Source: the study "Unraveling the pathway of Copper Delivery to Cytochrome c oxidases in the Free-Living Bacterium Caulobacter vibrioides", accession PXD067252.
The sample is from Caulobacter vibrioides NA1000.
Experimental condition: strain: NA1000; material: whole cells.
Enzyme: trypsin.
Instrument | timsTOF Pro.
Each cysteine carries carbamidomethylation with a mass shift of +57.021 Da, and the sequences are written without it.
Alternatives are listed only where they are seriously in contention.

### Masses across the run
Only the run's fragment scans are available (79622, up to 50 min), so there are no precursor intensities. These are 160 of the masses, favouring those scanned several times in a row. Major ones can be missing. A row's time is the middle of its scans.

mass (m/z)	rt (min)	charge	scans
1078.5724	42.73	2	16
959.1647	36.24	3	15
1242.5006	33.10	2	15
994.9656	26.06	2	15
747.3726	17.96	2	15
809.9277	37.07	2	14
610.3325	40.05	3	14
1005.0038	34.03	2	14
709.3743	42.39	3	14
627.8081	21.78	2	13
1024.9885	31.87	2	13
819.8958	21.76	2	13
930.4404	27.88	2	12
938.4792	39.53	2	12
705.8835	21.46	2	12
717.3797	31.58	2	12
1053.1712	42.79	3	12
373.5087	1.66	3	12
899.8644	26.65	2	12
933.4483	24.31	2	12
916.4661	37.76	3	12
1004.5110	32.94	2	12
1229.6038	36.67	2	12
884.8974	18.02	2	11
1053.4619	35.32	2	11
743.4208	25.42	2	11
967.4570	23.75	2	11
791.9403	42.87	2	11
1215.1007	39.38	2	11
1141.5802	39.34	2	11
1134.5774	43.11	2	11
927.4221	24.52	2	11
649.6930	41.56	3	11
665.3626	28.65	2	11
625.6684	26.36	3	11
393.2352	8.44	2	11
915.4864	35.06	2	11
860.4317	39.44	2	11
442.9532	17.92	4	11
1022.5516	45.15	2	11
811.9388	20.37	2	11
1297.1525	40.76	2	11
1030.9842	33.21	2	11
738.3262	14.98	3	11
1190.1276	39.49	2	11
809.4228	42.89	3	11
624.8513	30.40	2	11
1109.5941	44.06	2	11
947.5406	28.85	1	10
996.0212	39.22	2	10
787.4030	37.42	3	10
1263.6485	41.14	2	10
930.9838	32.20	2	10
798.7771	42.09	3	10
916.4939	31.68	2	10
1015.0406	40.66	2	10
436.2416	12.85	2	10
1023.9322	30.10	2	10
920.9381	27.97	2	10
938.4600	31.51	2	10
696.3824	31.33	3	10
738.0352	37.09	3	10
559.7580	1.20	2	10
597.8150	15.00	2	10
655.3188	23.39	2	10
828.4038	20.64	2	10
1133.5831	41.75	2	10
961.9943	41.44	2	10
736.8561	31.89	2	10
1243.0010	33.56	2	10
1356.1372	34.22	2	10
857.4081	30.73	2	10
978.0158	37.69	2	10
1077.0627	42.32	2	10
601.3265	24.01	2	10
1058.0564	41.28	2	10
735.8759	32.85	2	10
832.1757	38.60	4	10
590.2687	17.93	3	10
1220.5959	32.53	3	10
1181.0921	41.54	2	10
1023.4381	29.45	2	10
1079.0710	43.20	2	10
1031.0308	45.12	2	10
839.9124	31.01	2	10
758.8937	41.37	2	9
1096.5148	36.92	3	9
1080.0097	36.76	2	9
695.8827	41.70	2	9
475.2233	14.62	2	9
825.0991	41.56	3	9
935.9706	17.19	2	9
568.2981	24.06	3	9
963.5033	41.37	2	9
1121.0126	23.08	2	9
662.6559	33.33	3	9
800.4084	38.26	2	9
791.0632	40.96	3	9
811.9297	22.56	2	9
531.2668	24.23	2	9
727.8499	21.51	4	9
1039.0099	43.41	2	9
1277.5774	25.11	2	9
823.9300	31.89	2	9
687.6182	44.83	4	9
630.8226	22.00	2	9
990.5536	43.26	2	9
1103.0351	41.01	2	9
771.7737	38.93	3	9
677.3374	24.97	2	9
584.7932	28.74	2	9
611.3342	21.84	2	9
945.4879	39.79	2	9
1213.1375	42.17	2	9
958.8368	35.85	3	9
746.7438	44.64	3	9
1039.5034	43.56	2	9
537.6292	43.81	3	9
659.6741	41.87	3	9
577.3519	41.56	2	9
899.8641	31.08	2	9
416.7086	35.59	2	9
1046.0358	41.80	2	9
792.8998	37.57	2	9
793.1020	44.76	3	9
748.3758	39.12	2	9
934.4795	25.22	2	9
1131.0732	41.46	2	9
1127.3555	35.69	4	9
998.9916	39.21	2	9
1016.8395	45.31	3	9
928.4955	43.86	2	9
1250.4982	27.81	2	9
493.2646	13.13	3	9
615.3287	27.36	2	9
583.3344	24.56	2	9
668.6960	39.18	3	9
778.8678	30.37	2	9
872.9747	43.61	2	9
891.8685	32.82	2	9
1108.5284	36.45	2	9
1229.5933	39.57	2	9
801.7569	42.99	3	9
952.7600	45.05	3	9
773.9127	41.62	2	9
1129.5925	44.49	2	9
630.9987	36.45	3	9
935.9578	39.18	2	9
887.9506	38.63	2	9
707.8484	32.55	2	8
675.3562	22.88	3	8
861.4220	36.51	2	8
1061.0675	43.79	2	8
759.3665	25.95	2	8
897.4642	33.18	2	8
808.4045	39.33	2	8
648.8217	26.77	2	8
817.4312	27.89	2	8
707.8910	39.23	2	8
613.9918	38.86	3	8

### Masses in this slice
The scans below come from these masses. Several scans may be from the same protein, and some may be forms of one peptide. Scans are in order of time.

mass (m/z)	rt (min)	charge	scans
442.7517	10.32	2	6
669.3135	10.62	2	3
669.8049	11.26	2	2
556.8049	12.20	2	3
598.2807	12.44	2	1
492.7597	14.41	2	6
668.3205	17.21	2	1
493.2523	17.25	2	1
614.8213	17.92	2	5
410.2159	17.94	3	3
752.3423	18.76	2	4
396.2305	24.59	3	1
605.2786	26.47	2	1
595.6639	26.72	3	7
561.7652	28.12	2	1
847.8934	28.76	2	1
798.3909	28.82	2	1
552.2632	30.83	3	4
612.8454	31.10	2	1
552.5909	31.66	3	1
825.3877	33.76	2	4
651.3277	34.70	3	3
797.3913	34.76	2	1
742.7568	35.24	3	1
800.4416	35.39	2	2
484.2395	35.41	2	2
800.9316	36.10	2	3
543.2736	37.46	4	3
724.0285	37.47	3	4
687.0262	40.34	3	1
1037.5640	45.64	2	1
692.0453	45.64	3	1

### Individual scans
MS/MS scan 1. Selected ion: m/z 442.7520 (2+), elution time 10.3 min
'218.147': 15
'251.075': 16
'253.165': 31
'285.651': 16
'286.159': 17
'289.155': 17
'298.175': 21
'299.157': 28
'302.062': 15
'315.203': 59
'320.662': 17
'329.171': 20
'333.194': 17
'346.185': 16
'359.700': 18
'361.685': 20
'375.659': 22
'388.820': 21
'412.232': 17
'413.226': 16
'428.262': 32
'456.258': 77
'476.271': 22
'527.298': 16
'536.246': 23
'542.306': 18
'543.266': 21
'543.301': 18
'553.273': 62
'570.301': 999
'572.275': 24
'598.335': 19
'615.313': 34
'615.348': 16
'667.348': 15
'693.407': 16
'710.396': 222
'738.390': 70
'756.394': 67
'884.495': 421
Ion assignments: 218.147 [y2], 253.165 [b2-NH3], 285.651 [b5^2+], 298.175 [y3-NH3], 299.157 [y6-H2O^2+], 315.203 [y3], 428.262 [a4], 456.258 [b4], 542.306 [a5], 553.273 [b5-NH3], 570.301 [b5], 615.313 [y6], 667.348 [b6], 710.396 [a7], 738.390 [b7], 884.495 [parent]
Hits:
  IRGENPAK	99%
Protein: aminomethyltransferase (gcvT, A0A0H3CD57)

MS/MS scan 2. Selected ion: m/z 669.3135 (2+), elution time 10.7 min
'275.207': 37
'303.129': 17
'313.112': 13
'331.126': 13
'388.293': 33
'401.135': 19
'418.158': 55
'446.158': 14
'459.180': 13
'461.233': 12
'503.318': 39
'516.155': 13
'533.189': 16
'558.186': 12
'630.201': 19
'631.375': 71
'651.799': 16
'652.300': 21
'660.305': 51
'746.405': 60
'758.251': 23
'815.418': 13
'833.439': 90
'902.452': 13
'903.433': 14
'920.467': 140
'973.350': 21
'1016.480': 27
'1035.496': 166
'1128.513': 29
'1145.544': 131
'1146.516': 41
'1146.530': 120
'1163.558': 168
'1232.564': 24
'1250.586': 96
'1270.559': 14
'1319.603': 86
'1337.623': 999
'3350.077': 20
Ion assignments: 275.207 [y2], 303.129 [b3], 313.112 [SQD-H2O internal], 331.126 [SQD internal], 388.293 [y3], 401.135 [b4-NH3], 418.158 [b4], 503.318 [y4], 631.375 [y5], 660.305 [parent-H2O^2+], 746.405 [y6], 815.418 [y7-H2O], 833.439 [y7], 902.452 [y8-H2O], 903.433 [y8-NH3], 920.467 [y8], 1035.496 [y9], 1145.544 [y10-H2O], 1146.530 [y10-NH3], 1163.558 [y10], 1232.564 [y11-H2O], 1250.586 [y11], 1337.623 [parent]
Hits:
  SSQDSSDQDLKK	99%
Protein: aminomethyltransferase (gcvT, A0A0H3CD57)

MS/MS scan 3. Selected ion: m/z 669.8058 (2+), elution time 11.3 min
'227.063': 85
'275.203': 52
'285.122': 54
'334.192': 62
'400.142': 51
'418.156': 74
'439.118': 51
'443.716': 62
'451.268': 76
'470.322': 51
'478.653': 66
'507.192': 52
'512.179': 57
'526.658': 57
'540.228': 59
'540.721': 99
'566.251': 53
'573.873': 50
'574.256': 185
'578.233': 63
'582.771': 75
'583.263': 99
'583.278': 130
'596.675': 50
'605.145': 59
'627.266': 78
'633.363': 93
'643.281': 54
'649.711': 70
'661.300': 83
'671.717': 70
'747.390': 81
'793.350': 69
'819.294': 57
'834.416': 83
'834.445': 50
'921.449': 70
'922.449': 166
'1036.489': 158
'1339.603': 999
Compared with scan 2, this peptide measures about 0.98 Da heavier. Shared peaks include scan 2's b4 and y2. Moved by the same mass: that scan's y6 to 747.390, y7 to 834.416, y8 to 921.449, y9 to 1036.489.
Ion assignments: 275.203 [y2], 285.122 [b3-H2O], 400.142 [b4-H2O], 418.156 [b4], 574.256 [y10-NH3^2+], 582.771 [y10^2+], 661.300 [parent-NH3^2+], 747.390 [y6], 834.416 [y7], 921.449 [y8], 1036.489 [y9]
Hits:
  SSQDSSDQ[Deamidated]DLKK	90%
Protein: aminomethyltransferase (gcvT, A0A0H3CD57)

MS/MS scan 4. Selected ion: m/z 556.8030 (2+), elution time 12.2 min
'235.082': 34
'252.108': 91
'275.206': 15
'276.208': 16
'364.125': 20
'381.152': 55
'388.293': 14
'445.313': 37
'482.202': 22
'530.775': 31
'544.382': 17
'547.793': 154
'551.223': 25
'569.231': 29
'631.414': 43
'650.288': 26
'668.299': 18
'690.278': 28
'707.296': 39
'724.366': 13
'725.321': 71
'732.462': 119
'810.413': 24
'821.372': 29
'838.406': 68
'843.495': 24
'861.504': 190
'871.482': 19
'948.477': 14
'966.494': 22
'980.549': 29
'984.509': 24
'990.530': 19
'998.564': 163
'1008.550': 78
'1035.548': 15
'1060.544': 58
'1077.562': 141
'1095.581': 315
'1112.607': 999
Ion assignments: 235.082 [b2-NH3], 252.108 [b2], 275.206 [y2], 364.125 [b3-NH3], 381.152 [b3], 388.293 [y3], 445.313 [y4], 482.202 [b4], 544.382 [y5], 551.223 [b5-H2O], 569.231 [b5], 631.414 [y6], 650.288 [b6-H2O], 668.299 [b6], 725.321 [b7], 732.462 [y7], 810.413 [a8], 821.372 [b8-NH3], 838.406 [b8], 843.495 [y8-H2O], 861.504 [y8], 966.494 [b9], 980.549 [y9-H2O], 998.564 [y9], 1112.607 [parent]
Hits:
  NHETSVGLKK	90%
Protein: Large ribosomal subunit protein bL25 (rplY, B8GZU9)

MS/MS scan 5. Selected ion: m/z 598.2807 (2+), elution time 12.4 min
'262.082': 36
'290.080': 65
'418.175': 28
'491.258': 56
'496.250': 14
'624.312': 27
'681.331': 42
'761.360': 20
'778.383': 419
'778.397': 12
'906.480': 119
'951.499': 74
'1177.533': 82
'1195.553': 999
Ion assignments: 262.082 [a2], 290.080 [b2], 418.175 [b3], 496.250 [y4], 624.312 [y6], 681.331 [y7], 761.360 [y8-NH3], 778.383 [y8], 906.480 [y9], 1195.553 [parent]
Hits:
  CEKPGGATYGR	99%
Protein: Uncharacterized protein (CCNA_01533, A0A0H3C7L3)

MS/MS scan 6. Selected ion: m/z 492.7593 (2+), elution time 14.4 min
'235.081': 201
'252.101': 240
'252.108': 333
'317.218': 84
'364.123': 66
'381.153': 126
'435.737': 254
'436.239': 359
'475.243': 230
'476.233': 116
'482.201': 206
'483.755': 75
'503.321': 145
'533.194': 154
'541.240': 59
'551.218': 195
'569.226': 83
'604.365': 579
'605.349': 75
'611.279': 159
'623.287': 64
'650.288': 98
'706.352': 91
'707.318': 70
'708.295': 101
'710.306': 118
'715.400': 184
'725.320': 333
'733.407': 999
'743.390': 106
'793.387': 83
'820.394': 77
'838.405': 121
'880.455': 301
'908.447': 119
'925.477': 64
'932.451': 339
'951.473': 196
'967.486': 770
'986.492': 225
Relative to scan 4, this peptide measures about 128.09 Da lighter. Shared peaks include scan 4's b2, b3, b4, b5, b7 and b8. Moved by the same mass: that scan's y4 to 317.218 (y3 here), y6 to 503.321 (y5 here), y7 to 604.365 (y6 here), y8 to 733.407 (y7 here).
Ion assignments: 235.081 [b2-NH3], 252.108 [b2], 317.218 [y3], 364.123 [b3-NH3], 381.153 [b3], 435.737 [y8^2+], 482.201 [b4], 483.755 [parent-H2O^2+], 503.321 [y5], 551.218 [b5-H2O], 569.226 [b5], 604.365 [y6], 650.288 [b6-H2O], 708.295 [b7-NH3], 715.400 [y7-H2O], 725.320 [b7], 733.407 [y7], 820.394 [b8-H2O], 838.405 [b8]
Hits:
  NHETSVGLK	99%
Protein: Large ribosomal subunit protein bL25 (rplY, B8GZU9)

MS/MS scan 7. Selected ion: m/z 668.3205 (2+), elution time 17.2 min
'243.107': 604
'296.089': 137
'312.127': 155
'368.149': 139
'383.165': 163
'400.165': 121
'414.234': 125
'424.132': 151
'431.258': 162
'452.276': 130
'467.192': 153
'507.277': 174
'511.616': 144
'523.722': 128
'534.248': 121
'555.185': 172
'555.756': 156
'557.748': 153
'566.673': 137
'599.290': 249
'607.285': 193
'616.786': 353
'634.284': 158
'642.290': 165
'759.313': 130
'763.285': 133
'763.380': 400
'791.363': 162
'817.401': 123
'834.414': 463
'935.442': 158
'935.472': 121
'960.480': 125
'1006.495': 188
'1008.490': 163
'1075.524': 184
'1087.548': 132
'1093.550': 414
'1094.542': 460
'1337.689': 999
Ion assignments: 243.107 [b2], 312.127 [b3-H2O], 383.165 [b4-H2O], 414.234 [y4-NH3], 431.258 [y4], 763.380 [y7], 817.401 [y8-NH3], 834.414 [y8], 935.472 [y9], 1006.495 [y10], 1075.524 [y11-H2O], 1093.550 [y11]
Hits:
  NQSATANSMNAVK	99%
Protein: Flagellin FljN (fljN, O52530)

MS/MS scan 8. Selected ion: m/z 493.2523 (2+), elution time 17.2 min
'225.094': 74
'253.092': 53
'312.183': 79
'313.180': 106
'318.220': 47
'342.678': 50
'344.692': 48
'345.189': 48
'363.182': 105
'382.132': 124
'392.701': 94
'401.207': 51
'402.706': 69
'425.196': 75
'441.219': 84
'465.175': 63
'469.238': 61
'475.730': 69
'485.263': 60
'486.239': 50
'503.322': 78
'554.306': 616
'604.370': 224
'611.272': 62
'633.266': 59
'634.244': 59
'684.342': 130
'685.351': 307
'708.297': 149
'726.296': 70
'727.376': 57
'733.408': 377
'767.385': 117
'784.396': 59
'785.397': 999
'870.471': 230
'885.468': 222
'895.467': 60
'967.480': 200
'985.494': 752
Compared with scan 6, the neutral mass is about 0.99 Da heavier. Recurring here: that scan's y5, y6 and y7. Moved by the same mass: that scan's b2 to 253.092, b3 to 382.132, b7 to 726.296.
Ion assignments: 225.094 [a2], 253.092 [b2], 382.132 [b3], 465.175 [b4-H2O], 503.322 [y5], 604.370 [y6], 708.297 [b7-H2O], 726.296 [b7], 733.408 [y7], 870.471 [y8], 985.494 [parent]
Hits:
  N[Deamidated]HETSVGLK	99%
Protein: Large ribosomal subunit protein bL25 (rplY, B8GZU9)

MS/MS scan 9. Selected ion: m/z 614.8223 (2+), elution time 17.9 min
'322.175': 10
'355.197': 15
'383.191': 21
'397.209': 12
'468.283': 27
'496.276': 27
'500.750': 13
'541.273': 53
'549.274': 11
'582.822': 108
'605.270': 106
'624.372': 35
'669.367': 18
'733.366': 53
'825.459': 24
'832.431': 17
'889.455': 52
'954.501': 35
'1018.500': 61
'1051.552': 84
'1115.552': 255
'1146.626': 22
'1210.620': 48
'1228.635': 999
Ion assignments: 322.175 [b3-H2O], 383.191 [PEGV internal], 397.209 [b4], 468.283 [a5], 496.276 [b5], 500.750 [y9-H2O^2+], 541.273 [y5-CH4SO], 549.274 [y10-H2O^2+], 582.822 [parent-CH4SO^2+], 605.270 [y5], 624.372 [b6], 669.367 [y6-CH4SO], 733.366 [y6], 825.459 [y8-CH4SO], 832.431 [y7], 889.455 [y8], 954.501 [y9-CH4SO], 1018.500 [y9], 1051.552 [y10-CH4SO], 1115.552 [y10], 1228.635 [parent]
Hits:
  LPEGVKPAM[Oxidation]DR	99%
Protein: Large ribosomal subunit protein bL25 (rplY, B8GZU9)

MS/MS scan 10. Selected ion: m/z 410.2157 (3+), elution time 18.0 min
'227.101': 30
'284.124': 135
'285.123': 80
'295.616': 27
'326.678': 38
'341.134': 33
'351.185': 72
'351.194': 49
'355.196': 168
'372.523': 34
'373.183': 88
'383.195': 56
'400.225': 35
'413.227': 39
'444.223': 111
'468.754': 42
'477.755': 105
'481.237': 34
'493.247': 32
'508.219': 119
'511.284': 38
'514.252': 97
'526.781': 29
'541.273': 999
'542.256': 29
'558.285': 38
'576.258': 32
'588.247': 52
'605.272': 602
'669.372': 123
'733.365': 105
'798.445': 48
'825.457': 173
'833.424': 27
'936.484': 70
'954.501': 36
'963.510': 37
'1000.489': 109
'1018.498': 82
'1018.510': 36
The same neutral mass as scan 9, in a different charge state and at about the same time. The peaks in common include that scan's y5, y6 and y9.
Ion assignments: 284.124 [PEG internal], 372.523 [y10^3+], 373.183 [y3-CH4SO], 383.195 [PEGV internal], 444.223 [y4-CH4SO], 508.219 [y4], 511.284 [PEGVK internal], 541.273 [y5-CH4SO], 558.285 [y10^2+], 588.247 [y5-NH3], 605.272 [y5], 669.372 [y6-CH4SO], 733.365 [y6], 825.457 [y8-CH4SO], 954.501 [y9-CH4SO], 1000.489 [y9-H2O], 1018.498 [y9]
Hits:
  LPEGVKPAM[Oxidation]DR	99%
Protein: Large ribosomal subunit protein bL25 (rplY, B8GZU9)

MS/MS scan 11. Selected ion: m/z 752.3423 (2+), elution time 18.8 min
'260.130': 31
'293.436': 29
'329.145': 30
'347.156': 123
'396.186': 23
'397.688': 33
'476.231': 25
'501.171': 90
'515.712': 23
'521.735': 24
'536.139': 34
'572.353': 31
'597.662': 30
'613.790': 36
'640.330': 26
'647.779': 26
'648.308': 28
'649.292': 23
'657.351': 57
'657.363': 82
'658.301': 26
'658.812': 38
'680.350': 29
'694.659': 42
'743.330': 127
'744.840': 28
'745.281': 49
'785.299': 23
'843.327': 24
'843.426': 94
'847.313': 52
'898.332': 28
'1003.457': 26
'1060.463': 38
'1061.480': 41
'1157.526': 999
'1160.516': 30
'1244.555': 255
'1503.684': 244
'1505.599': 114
Ion assignments: 329.145 [b4-H2O], 347.156 [b4], 521.735 [y10-H2O^2+], 640.330 [y6-NH3], 649.292 [y13-H2O^2+], 657.351 [y6], 658.301 [y13^2+], 743.330 [parent-H2O^2+], 843.426 [y8], 847.313 [b9], 1003.457 [y9], 1060.463 [y10], 1157.526 [y11], 1244.555 [y12], 1503.684 [parent]
Hits:
  TSASPGCGEPNGELK	99%
Protein: Peptidoglycan-associated outer membrane lipoprotein (CCNA_00784, A0A0H3C7T2)

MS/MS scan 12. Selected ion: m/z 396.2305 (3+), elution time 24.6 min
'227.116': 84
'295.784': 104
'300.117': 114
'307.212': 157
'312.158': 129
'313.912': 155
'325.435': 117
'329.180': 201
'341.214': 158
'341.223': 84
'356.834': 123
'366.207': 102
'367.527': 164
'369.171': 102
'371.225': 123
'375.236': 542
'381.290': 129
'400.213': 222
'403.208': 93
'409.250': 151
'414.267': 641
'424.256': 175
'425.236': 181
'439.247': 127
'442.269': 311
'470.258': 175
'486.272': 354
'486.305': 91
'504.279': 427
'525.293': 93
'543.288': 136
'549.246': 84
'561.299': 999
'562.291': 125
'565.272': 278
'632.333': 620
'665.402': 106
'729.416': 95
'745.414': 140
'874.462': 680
Ion assignments: 329.180 [AKE internal], 375.236 [y3], 424.256 [b4-H2O], 425.236 [b4-NH3], 442.269 [b4], 486.272 [y4-H2O], 504.279 [y4], 543.288 [y5-H2O], 561.299 [y5], 632.333 [y6], 665.402 [b7-H2O], 745.414 [y7], 874.462 [y8]
Hits:
  IAKELAGELSR	99%
Protein: aminomethyltransferase (gcvT, A0A0H3CD57)

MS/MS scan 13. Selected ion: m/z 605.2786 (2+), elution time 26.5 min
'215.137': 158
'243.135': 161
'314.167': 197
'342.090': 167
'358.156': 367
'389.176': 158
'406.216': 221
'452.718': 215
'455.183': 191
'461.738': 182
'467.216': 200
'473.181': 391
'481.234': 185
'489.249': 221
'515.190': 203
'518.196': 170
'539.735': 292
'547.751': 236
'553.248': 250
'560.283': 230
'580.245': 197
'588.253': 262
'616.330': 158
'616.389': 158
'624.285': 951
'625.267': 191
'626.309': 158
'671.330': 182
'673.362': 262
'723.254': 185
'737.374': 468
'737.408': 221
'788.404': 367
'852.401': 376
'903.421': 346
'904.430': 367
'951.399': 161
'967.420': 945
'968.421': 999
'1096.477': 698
Ion assignments: 215.137 [a2], 243.135 [b2], 358.156 [b3], 406.216 [y3], 455.183 [b4-H2O], 473.181 [b4], 489.249 [y4-CH4SO], 539.735 [y9-H2O^2+], 553.248 [y4], 560.283 [y5-CH4SO], 624.285 [y5], 737.374 [y6], 788.404 [y7-CH4SO], 852.401 [y7], 903.421 [y8-CH4SO], 904.430 [y8-CH4SO isotope], 967.420 [y8], 968.421 [y8 isotope], 1096.477 [y9]
Hits:
  LEDDIAM[Oxidation]CVK	99%
Protein: Nitropropane dioxygenase/trans-enoyl-CoA reductase family protein (CCNA_02457, A0A0H3CC55)

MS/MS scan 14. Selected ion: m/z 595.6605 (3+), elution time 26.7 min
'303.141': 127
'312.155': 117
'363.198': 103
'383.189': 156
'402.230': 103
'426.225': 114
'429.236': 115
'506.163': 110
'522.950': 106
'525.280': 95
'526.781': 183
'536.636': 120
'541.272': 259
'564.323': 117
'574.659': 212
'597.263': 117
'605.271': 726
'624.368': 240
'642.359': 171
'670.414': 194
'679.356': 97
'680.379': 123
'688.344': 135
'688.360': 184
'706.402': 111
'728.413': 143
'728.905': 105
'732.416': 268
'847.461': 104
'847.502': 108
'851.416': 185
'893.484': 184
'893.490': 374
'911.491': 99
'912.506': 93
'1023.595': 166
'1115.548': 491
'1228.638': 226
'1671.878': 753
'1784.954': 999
Ion assignments: 303.141 [y5^2+], 312.155 [b3-H2O], 429.236 [b4], 541.272 [y5-CH4SO], 605.271 [y5], 670.414 [b6], 728.413 [y13^2+], 1115.548 [y10], 1228.638 [y11], 1671.878 [y15], 1784.954 [parent]
Hits:
  ISEVKLPEGVKPAM[Oxidation]DR	90%
Protein: Large ribosomal subunit protein bL25 (rplY, B8GZU9)
Another precursor seems to contribute: GPRPGVPAAAPATPEIQR (3+, m/z 595.66): 564.323 [b6], 642.359 [y5], 732.416 [b8], 911.491 [y8]

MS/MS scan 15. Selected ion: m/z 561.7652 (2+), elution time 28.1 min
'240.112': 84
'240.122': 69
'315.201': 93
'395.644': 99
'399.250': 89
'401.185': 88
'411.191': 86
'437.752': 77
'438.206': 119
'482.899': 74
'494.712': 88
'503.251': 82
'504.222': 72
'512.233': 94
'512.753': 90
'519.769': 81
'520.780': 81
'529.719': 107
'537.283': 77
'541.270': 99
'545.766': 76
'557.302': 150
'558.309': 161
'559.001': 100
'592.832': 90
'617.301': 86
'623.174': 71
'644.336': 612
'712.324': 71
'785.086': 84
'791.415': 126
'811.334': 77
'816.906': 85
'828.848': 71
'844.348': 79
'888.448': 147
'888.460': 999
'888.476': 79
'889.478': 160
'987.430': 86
Ion assignments: -
Hits: no peptide assigned

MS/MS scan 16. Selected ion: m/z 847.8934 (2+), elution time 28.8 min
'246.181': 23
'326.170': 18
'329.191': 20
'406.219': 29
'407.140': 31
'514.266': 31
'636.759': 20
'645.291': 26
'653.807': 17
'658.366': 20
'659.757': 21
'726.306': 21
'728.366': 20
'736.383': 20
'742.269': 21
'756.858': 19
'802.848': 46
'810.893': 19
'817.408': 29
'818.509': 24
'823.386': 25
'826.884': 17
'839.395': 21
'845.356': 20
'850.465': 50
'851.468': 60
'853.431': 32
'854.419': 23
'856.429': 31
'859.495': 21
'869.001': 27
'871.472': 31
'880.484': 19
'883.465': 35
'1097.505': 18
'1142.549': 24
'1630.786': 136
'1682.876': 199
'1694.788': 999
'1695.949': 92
Ion assignments: 246.181 [y2], 406.219 [y3], 645.291 [b11^2+], 728.366 [b6], 839.395 [parent-NH3^2+], 1142.549 [b10], 1694.788 [parent]
Hits:
  TNNRLEDDIAM[Oxidation]CVK	90%
Protein: Nitropropane dioxygenase/trans-enoyl-CoA reductase family protein (CCNA_02457, A0A0H3CC55)

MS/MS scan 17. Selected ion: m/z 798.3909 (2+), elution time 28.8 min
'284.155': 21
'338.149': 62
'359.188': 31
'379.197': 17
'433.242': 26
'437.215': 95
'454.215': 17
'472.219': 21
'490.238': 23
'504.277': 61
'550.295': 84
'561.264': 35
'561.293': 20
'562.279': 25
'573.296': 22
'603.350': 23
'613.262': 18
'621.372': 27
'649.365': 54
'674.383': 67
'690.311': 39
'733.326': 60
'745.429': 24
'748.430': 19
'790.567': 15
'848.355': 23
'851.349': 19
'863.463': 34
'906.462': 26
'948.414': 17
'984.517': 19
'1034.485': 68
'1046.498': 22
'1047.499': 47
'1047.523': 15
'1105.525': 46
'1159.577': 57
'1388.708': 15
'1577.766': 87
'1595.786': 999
Ion assignments: 338.149 [b3], 437.215 [b4], 550.295 [b5], 573.296 [y5], 621.372 [a6], 649.365 [b6], 733.326 [y6], 748.430 [b7], 848.355 [y7], 863.463 [b8], 1046.498 [y9], 1159.577 [y10], 1595.786 [parent]
Hits:
  HAEVIVVDCPSVDR	90%
Protein: Polysaccharide autokinase-related protein hfsB (hfsB, A0A0H3CAV0)
Another precursor seems to contribute: ASVTMAECAAVASGAAK (2+, m/z 797.88): 433.242 [y5], 504.277 [y6], 674.383 [y8], 690.311 [b7], 1034.485 [y11], 1105.525 [y12]

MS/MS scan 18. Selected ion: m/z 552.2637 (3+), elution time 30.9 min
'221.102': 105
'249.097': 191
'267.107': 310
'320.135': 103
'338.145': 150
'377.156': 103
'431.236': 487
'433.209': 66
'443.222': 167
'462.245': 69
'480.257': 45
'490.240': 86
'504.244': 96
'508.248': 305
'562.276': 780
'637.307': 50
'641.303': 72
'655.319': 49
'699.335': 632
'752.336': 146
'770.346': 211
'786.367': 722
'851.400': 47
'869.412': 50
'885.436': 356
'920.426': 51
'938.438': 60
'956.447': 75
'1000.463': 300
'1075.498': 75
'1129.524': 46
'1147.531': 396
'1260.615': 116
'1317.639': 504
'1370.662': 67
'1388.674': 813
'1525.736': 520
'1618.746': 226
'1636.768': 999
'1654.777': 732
Ion assignments: 249.097 [b2-H2O], 267.107 [b2], 320.135 [b3-H2O], 338.145 [b3], 377.156 [b4-H2O], 431.236 [y4], 433.209 [GLFD internal], 443.222 [y8^2+], 480.257 [a5], 490.240 [b5-H2O], 508.248 [b5], 562.276 [y5], 637.307 [b6-H2O], 655.319 [b6], 699.335 [y6], 752.336 [b7-H2O], 770.346 [b7], 786.367 [y7], 851.400 [b8-H2O], 869.412 [b8], 885.436 [y8], 938.438 [b9-H2O], 956.447 [b9], 1000.463 [y9], 1075.498 [b10-H2O], 1129.524 [y10-H2O], 1147.531 [y10], 1260.615 [y11], 1317.639 [y12], 1370.662 [y13-H2O], 1388.674 [y13], 1525.736 [y14], 1654.777 [parent]
Hits:
  EHAGLFDVSHMGQAR	99%
Protein: aminomethyltransferase (gcvT, A0A0H3CD57)

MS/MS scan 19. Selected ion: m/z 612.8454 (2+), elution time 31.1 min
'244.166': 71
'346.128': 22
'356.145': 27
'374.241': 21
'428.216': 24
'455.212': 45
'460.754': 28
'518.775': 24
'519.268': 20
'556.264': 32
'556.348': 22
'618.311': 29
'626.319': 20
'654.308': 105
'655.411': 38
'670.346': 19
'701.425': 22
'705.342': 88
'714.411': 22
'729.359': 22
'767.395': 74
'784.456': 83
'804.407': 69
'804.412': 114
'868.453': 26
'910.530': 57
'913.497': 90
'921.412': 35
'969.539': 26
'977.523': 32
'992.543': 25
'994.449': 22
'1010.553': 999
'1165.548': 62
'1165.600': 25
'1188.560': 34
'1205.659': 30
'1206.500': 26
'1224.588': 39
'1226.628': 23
Ion assignments: 244.166 [y2], 356.145 [PEE internal], 428.216 [EVQA internal], 455.212 [PEEV internal], 556.348 [y5], 654.308 [PEEVQA internal], 655.411 [y6], 784.456 [y7], 868.453 [b8], 913.497 [y8], 992.543 [y9-H2O], 1010.553 [y9]
Hits:
  LTPEEVQALPK	99%
Protein: Uncharacterized protein (CCNA_00263, A0A0H3C6D7)

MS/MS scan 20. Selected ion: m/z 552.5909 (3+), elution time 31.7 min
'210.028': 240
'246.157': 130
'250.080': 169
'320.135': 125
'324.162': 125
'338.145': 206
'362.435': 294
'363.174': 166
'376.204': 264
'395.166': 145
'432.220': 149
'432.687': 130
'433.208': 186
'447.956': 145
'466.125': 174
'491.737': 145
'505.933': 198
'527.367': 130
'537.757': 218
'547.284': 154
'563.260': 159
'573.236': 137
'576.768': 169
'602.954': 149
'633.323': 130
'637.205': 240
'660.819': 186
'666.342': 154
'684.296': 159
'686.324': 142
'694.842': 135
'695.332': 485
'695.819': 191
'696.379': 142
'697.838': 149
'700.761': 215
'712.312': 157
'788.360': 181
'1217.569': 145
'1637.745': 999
Against scan 18, the neutral mass is about 0.98 Da heavier. Recurring here: scan 18's b3. Moved by the same mass: scan 18's y4 to 432.220, y5 to 563.260.
Ion assignments: 246.157 [y2], 320.135 [b3-H2O], 338.145 [b3], 395.166 [b4], 432.220 [y4], 563.260 [y5], 686.324 [y13-H2O^2+], 695.332 [y13^2+]
Hits:
  EHAGLFDVSHMGQ[Deamidated]AR	85%
Protein: aminomethyltransferase (gcvT, A0A0H3CD57)

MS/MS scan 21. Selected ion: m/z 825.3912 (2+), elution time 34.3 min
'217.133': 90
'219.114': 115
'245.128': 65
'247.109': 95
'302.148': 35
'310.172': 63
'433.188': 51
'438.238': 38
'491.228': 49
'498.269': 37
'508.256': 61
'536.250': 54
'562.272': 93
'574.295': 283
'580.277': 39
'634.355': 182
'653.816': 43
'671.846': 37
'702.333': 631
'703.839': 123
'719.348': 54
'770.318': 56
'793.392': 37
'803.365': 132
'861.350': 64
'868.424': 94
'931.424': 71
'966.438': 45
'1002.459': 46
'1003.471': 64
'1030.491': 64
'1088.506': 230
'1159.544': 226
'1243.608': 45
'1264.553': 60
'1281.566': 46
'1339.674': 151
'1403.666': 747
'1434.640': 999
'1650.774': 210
Ion assignments: 217.133 [PF-CO internal], 219.114 [a2], 245.128 [PF internal], 247.109 [b2], 310.172 [y2], 438.238 [y3], 491.228 [b4], 498.269 [b5-CH4SO], 536.250 [y9-NH3^2+], 562.272 [b5], 580.277 [y10^2+], 634.355 [y5], 653.816 [y11^2+], 702.333 [y12^2+], 793.392 [parent-CH4SO^2+], 868.424 [y7], 1088.506 [y9], 1159.544 [y10], 1339.674 [y12-CH4SO], 1403.666 [y12]
Hits:
  M[Oxidation]VPFAGYSM[Oxidation]PVQYK	99%
Protein: aminomethyltransferase (gcvT, A0A0H3CD57)
Another precursor seems to contribute: VIPGFMAQGGDPSGTGR (2+, m/z 823.90): 574.295 [y6], 803.365 [y9], 931.424 [y10], 1002.459 [y11], 1434.640 [y15]

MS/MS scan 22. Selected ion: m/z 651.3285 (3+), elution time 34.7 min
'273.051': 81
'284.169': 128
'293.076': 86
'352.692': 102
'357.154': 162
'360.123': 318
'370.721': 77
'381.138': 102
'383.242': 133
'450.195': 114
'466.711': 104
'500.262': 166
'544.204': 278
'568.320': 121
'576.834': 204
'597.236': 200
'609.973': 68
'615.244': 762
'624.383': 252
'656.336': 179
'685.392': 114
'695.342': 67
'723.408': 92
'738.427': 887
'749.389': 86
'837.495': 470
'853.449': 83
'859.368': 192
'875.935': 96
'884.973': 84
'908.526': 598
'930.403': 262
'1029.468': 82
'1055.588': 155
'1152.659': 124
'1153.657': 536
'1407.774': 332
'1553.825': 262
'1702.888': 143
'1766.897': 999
Ion assignments: 284.169 [y2], 360.123 [PDM[Oxidation] internal], 381.138 [b4-NH3], 383.242 [y3], 568.320 [y10-NH3^2+], 576.834 [y10^2+], 615.244 [PDM[Oxidation]PSA internal], 624.383 [y5], 738.427 [y6], 837.495 [y7], 908.526 [y8], 1055.588 [y9], 1152.659 [y10], 1407.774 [y13], 1702.888 [y16-CH4SO], 1766.897 [y16]
Hits:
  ANPDM[Oxidation]PSAPFAVNQIVHK	99%
Protein: Nitropropane dioxygenase/trans-enoyl-CoA reductase family protein (CCNA_02457, A0A0H3CC55)

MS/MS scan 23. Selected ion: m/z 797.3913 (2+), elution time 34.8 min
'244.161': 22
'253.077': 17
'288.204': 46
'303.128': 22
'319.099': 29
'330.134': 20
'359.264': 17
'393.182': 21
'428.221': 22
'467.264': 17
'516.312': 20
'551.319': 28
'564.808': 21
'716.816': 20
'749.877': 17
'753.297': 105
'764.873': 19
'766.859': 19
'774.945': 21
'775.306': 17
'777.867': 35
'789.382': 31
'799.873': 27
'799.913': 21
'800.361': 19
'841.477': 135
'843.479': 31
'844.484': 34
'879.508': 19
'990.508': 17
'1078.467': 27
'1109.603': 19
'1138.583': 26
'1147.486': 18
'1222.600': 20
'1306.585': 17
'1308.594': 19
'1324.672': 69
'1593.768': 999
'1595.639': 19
Ion assignments: 288.204 [y2], 516.312 [y4], 753.297 [b7], 841.477 [y7], 1078.467 [b10], 1138.583 [y9], 1306.585 [b12], 1324.672 [y11], 1593.768 [parent]
Hits:
  GPDSVCHPLDLDLR	90%
Protein: Uncharacterized protein (CCNA_00263, A0A0H3C6D7)

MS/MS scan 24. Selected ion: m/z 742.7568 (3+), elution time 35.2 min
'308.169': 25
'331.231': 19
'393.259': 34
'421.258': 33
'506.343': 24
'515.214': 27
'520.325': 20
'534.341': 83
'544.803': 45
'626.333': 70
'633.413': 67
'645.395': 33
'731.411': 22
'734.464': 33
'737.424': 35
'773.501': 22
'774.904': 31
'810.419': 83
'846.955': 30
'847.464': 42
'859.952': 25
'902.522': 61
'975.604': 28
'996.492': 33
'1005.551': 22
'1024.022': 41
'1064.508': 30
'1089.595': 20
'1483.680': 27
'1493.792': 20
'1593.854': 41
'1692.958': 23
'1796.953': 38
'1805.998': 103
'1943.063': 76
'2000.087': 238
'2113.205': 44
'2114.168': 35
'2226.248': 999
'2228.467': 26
Ion assignments: 331.231 [y3], 393.259 [a4], 421.258 [b4], 506.343 [a5], 534.341 [b5], 544.803 [y10^2+], 626.333 [y11^2+], 633.413 [b6], 645.395 [y6], 734.464 [b7], 773.501 [y7], 846.955 [y15^2+], 902.522 [y8], 975.604 [b9], 1593.854 [y14], 1796.953 [b16], 1805.998 [y16], 1943.063 [y17], 2000.087 [y18], 2113.205 [y19], 2226.248 [parent]
Hits:
  LLGHLVTLQYGEEKQSVIAK	99%
Protein: Large ribosomal subunit protein bL25 (rplY, B8GZU9)

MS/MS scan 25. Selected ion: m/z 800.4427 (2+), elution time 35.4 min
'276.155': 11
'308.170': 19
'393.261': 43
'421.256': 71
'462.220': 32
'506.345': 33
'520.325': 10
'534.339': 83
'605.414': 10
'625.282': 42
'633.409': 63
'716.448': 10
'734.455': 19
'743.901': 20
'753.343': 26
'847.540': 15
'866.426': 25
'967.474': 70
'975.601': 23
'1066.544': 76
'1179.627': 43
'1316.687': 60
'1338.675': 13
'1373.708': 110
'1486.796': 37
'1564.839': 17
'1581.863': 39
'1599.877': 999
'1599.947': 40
Against scan 24, the neutral mass is about 626.38 Da lighter. The peaks in common include scan 24's b4, b5, b6, b7 and b9. Moved by the same mass: scan 24's y14 to 967.474 (y8 here), y16 to 1179.627 (y10 here), y17 to 1316.687 (y11 here), y18 to 1373.708 (y12 here), y19 to 1486.796 (y13 here).
Ion assignments: 276.155 [y2], 308.170 [LGH internal], 393.261 [a4], 421.256 [b4], 462.220 [y4], 506.345 [a5], 534.339 [b5], 605.414 [a6], 625.282 [y5], 633.409 [b6], 716.448 [b7-H2O], 734.455 [b7], 743.901 [y13^2+], 753.343 [y6], 847.540 [b8], 866.426 [y7], 967.474 [y8], 975.601 [b9], 1066.544 [y9], 1179.627 [y10], 1316.687 [y11], 1373.708 [y12], 1486.796 [y13], 1599.877 [parent]
Hits:
  LLGHLVTLQYGEEK	99%
Protein: Large ribosomal subunit protein bL25 (rplY, B8GZU9)

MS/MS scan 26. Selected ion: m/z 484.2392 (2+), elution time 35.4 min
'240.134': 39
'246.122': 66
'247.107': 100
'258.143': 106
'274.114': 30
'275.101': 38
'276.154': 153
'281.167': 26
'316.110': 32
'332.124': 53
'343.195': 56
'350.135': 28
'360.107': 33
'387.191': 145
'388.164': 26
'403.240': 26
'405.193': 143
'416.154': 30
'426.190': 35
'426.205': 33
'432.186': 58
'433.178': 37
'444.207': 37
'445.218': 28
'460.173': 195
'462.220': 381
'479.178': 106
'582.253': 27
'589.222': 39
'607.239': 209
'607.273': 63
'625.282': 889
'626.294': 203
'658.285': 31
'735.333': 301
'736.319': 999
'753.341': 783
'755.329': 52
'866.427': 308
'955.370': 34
Compared with scan 25, this peptide measures about 632.41 Da lighter. Shared peaks include that scan's y2, y4, y5, y6 and y7. Shifted by that mass: that scan's b9 to 343.195 (b3 here).
Ion assignments: 258.143 [y2-H2O], 276.154 [y2], 332.124 [YGE-H2O internal], 343.195 [b3], 350.135 [YGE internal], 387.191 [y3-H2O], 388.164 [y3-NH3], 405.193 [y3], 444.207 [y4-H2O], 462.220 [y4], 479.178 [YGEE internal], 607.273 [y5-H2O], 625.282 [y5], 735.333 [y6-H2O], 736.319 [y6-NH3], 753.341 [y6], 866.427 [y7]
Hits:
  TLQYGEEK	99%
Protein: Large ribosomal subunit protein bL25 (rplY, B8GZU9)

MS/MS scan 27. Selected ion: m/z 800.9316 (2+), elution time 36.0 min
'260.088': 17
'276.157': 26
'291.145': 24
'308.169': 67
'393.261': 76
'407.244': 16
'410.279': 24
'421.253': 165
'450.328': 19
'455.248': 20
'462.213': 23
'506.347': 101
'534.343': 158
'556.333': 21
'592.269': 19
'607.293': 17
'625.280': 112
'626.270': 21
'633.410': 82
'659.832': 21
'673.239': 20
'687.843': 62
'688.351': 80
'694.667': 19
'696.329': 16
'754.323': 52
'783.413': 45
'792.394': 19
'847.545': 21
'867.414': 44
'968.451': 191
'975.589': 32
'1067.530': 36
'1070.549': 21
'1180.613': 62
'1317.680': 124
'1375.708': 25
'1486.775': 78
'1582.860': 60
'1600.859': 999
Compared with scan 25, this peptide measures about 0.98 Da heavier. Recurring here: that scan's b4, b5, b6, b8, y2, y4 and y5. Shifted by that mass: that scan's y6 to 754.323, y7 to 867.414, y8 to 968.451, y9 to 1067.530, y10 to 1180.613.
Ion assignments: 276.157 [y2], 393.261 [a4], 407.244 [GHLV internal], 421.253 [b4], 462.213 [y4], 506.347 [a5], 534.343 [b5], 625.280 [y5], 633.410 [b6], 687.843 [y12^2+], 688.351 [y12^2+ isotope], 754.323 [y6], 847.545 [b8], 867.414 [y7], 968.451 [y8], 1067.530 [y9], 1180.613 [y10], 1317.680 [y11], 1600.859 [parent]
Hits:
  LLGHLVTLQ[Deamidated]YGEEK	85%
Protein: Large ribosomal subunit protein bL25 (rplY, B8GZU9)

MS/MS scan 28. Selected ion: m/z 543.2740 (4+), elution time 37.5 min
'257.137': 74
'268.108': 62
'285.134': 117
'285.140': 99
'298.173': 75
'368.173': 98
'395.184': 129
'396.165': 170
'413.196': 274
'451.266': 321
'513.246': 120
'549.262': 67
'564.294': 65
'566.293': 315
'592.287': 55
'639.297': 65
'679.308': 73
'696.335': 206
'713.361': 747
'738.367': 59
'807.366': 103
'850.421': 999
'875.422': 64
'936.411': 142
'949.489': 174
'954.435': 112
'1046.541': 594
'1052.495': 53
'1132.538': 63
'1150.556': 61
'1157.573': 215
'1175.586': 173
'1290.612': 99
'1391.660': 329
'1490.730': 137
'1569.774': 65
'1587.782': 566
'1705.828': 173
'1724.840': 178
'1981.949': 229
Ion assignments: 257.137 [FH-CO internal], 285.134 [FH internal], 413.196 [QFH internal], 451.266 [y3], 513.246 [HFDL internal], 549.262 [y4-NH3], 566.293 [y4], 639.297 [PVTDEP internal], 696.335 [y11^2+], 713.361 [y5], 850.421 [y6], 949.489 [y7], 1046.541 [y8], 1157.573 [y9-H2O], 1175.586 [y9], 1290.612 [y10], 1391.660 [y11], 1490.730 [y12], 1569.774 [y13-H2O], 1587.782 [y13], 1724.840 [y14], 1981.949 [y16-H2O]
Hits:
  AVQFHPVTDEPVHFDLYR	99%
Protein: Large ribosomal subunit protein bL25 (rplY, B8GZU9)

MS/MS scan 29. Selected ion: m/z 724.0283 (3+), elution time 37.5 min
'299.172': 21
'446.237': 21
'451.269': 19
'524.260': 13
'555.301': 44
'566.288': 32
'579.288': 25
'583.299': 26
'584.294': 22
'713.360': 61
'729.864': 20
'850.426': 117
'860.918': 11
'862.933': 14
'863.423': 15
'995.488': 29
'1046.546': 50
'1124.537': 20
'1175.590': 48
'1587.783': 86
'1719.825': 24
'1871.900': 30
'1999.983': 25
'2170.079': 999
The same neutral mass as scan 28, at another charge and at about the same time. The peaks in common include that scan's y3, y4, y5, y6, y8, y9 and y13.
Ion assignments: 299.172 [b3], 446.237 [b4], 451.269 [y3], 566.288 [y4], 579.288 [y9-H2O^2+], 583.299 [b5], 713.360 [y5], 850.426 [y6], 862.933 [y14^2+], 995.488 [b9], 1046.546 [y8], 1124.537 [b10], 1175.590 [y9], 1587.783 [y13], 1719.825 [b15], 1871.900 [y15], 1999.983 [y16], 2170.079 [parent]
Hits:
  AVQFHPVTDEPVHFDLYR	99%
Protein: Large ribosomal subunit protein bL25 (rplY, B8GZU9)

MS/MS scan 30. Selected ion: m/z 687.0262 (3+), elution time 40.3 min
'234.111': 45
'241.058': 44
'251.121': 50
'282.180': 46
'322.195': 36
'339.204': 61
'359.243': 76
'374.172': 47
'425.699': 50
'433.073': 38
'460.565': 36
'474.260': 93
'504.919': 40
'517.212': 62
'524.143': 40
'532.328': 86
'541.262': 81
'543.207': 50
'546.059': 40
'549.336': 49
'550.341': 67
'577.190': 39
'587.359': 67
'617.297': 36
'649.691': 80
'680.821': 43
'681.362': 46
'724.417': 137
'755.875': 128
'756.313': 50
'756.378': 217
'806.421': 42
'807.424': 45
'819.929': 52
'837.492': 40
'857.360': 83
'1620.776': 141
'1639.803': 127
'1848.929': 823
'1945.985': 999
Ion assignments: 339.204 [PLQ internal], 359.243 [y3], 474.260 [y4], 543.207 [PDSDQ internal], 549.336 [b5], 587.359 [y5], 681.362 [parent-NH3^3+], 724.417 [y6], 755.875 [y13^2+], 756.378 [y13^2+ isotope], 837.492 [y7], 1620.776 [y14-H2O], 1848.929 [y16], 1945.985 [y17]
Hits:
  LPPLQPDSDQMLHLDALR	90%
Protein: Acyltransferase family protein (CCNA_02906, A0A0H3CBT7)

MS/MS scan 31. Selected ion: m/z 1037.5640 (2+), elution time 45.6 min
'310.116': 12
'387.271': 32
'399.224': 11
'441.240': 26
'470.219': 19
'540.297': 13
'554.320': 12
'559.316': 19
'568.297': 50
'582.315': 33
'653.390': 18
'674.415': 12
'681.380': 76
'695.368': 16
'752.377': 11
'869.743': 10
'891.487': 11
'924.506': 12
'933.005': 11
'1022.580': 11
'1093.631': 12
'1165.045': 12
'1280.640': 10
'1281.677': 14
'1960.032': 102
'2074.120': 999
Ion assignments: 387.271 [y3], 554.320 [a5], 559.316 [y5], 582.315 [b5], 653.390 [a6], 681.380 [b6], 891.487 [b8-H2O], 924.506 [y8], 1022.580 [b9], 1093.631 [b10], 1280.640 [y12], 2074.120 [parent]
Hits:
  IPEELVIDLAGHDIGDVIR	90%
Protein: Large ribosomal subunit protein bL25 (rplY, B8GZU9)

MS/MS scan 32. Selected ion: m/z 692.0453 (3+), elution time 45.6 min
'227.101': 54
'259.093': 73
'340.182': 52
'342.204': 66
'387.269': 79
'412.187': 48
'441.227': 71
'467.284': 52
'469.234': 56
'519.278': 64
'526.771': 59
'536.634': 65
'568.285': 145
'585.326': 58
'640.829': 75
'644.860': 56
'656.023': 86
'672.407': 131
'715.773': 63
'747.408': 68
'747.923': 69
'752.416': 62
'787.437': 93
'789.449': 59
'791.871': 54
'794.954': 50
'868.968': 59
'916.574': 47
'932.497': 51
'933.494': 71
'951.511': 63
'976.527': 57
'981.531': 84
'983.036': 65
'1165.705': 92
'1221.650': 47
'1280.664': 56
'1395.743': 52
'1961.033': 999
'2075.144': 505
Ion assignments: 227.101 [PE internal], 259.093 [EE internal], 340.182 [b3], 342.204 [ELV internal], 387.269 [y3], 469.234 [b4], 526.771 [y10^2+], 640.829 [y12^2+], 672.407 [y6], 787.437 [y7], 794.954 [y15-NH3^2+], 932.497 [y17^2+], 981.531 [y9], 1280.664 [y12], 1961.033 [y18]
Hits:
  IPEELVIDLAGHDIGDVIR	99%
Protein: Large ribosomal subunit protein bL25 (rplY, B8GZU9)

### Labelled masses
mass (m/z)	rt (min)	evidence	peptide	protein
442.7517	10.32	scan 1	IRGENPAK	gcvT
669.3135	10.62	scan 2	SSQDSSDQDLKK	gcvT
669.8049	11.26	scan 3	SSQDSSDQ[Deamidated]DLKK	gcvT
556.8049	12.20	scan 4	NHETSVGLKK	rplY
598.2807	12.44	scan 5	CEKPGGATYGR	Uncharacterized protein (A0A0H3C7L3)
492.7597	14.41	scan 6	NHETSVGLK	rplY
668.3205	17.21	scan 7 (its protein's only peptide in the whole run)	NQSATANSMNAVK	fljN (rests on one peptide)
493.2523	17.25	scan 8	N[Deamidated]HETSVGLK	rplY
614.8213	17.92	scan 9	LPEGVKPAM[Oxidation]DR	rplY
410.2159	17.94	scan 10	LPEGVKPAM[Oxidation]DR	rplY
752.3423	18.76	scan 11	TSASPGCGEPNGELK	Peptidoglycan-associated outer membrane lipoprotein (A0A0H3C7T2)
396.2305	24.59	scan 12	IAKELAGELSR	gcvT
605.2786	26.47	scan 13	LEDDIAM[Oxidation]CVK	Nitropropane dioxygenase/trans-enoyl-CoA reductase family protein (A0A0H3CC55)
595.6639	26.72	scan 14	ISEVKLPEGVKPAM[Oxidation]DR	rplY
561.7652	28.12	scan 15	unknown	-
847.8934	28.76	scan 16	TNNRLEDDIAM[Oxidation]CVK	Nitropropane dioxygenase/trans-enoyl-CoA reductase family protein (A0A0H3CC55)
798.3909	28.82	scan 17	HAEVIVVDCPSVDR	hfsB
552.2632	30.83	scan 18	EHAGLFDVSHMGQAR	gcvT
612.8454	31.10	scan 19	LTPEEVQALPK	Uncharacterized protein (A0A0H3C6D7)
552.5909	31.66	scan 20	EHAGLFDVSHMGQ[Deamidated]AR	gcvT
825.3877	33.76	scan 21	M[Oxidation]VPFAGYSM[Oxidation]PVQYK	gcvT
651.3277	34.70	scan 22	ANPDM[Oxidation]PSAPFAVNQIVHK	Nitropropane dioxygenase/trans-enoyl-CoA reductase family protein (A0A0H3CC55)
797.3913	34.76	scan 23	GPDSVCHPLDLDLR	Uncharacterized protein (A0A0H3C6D7)
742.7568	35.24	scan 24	LLGHLVTLQYGEEKQSVIAK	rplY
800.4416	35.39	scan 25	LLGHLVTLQYGEEK	rplY
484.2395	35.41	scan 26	TLQYGEEK	rplY
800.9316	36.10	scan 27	LLGHLVTLQ[Deamidated]YGEEK	rplY
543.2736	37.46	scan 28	AVQFHPVTDEPVHFDLYR	rplY
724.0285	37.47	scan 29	AVQFHPVTDEPVHFDLYR	rplY
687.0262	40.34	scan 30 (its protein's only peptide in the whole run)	LPPLQPDSDQMLHLDALR	Acyltransferase family protein (A0A0H3CBT7) (rests on one peptide)
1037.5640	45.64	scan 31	IPEELVIDLAGHDIGDVIR	rplY
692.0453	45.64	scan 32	IPEELVIDLAGHDIGDVIR	rplY

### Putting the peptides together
- Scans 1, 2, 3, 12, 18, 20 and 21: 5 peptides of aminomethyltransferase (gcvT, A0A0H3CD57). These scans cover residues 2-13, 27-40, 52-74 and 279-289 of its 375 residues.
- Scans 4, 6, 8, 9, 10, 14, 24, 25, 26, 27, 28, 29, 31 and 32: 9 peptides of Large ribosomal subunit protein bL25 (rplY, B8GZU9). These scans cover residues 58-95, 112-121 and 141-175 of its 197 residues.
- Scans 13, 16 and 22: 3 peptides of Nitropropane dioxygenase/trans-enoyl-CoA reductase family protein (CCNA_02457, A0A0H3CC55). These scans cover residues 69-100 of its 335 residues.
- Scans 19 and 23: 2 peptides of Uncharacterized protein (CCNA_00263, A0A0H3C6D7). These scans cover residues 94-107 and 126-136 of its 140 residues.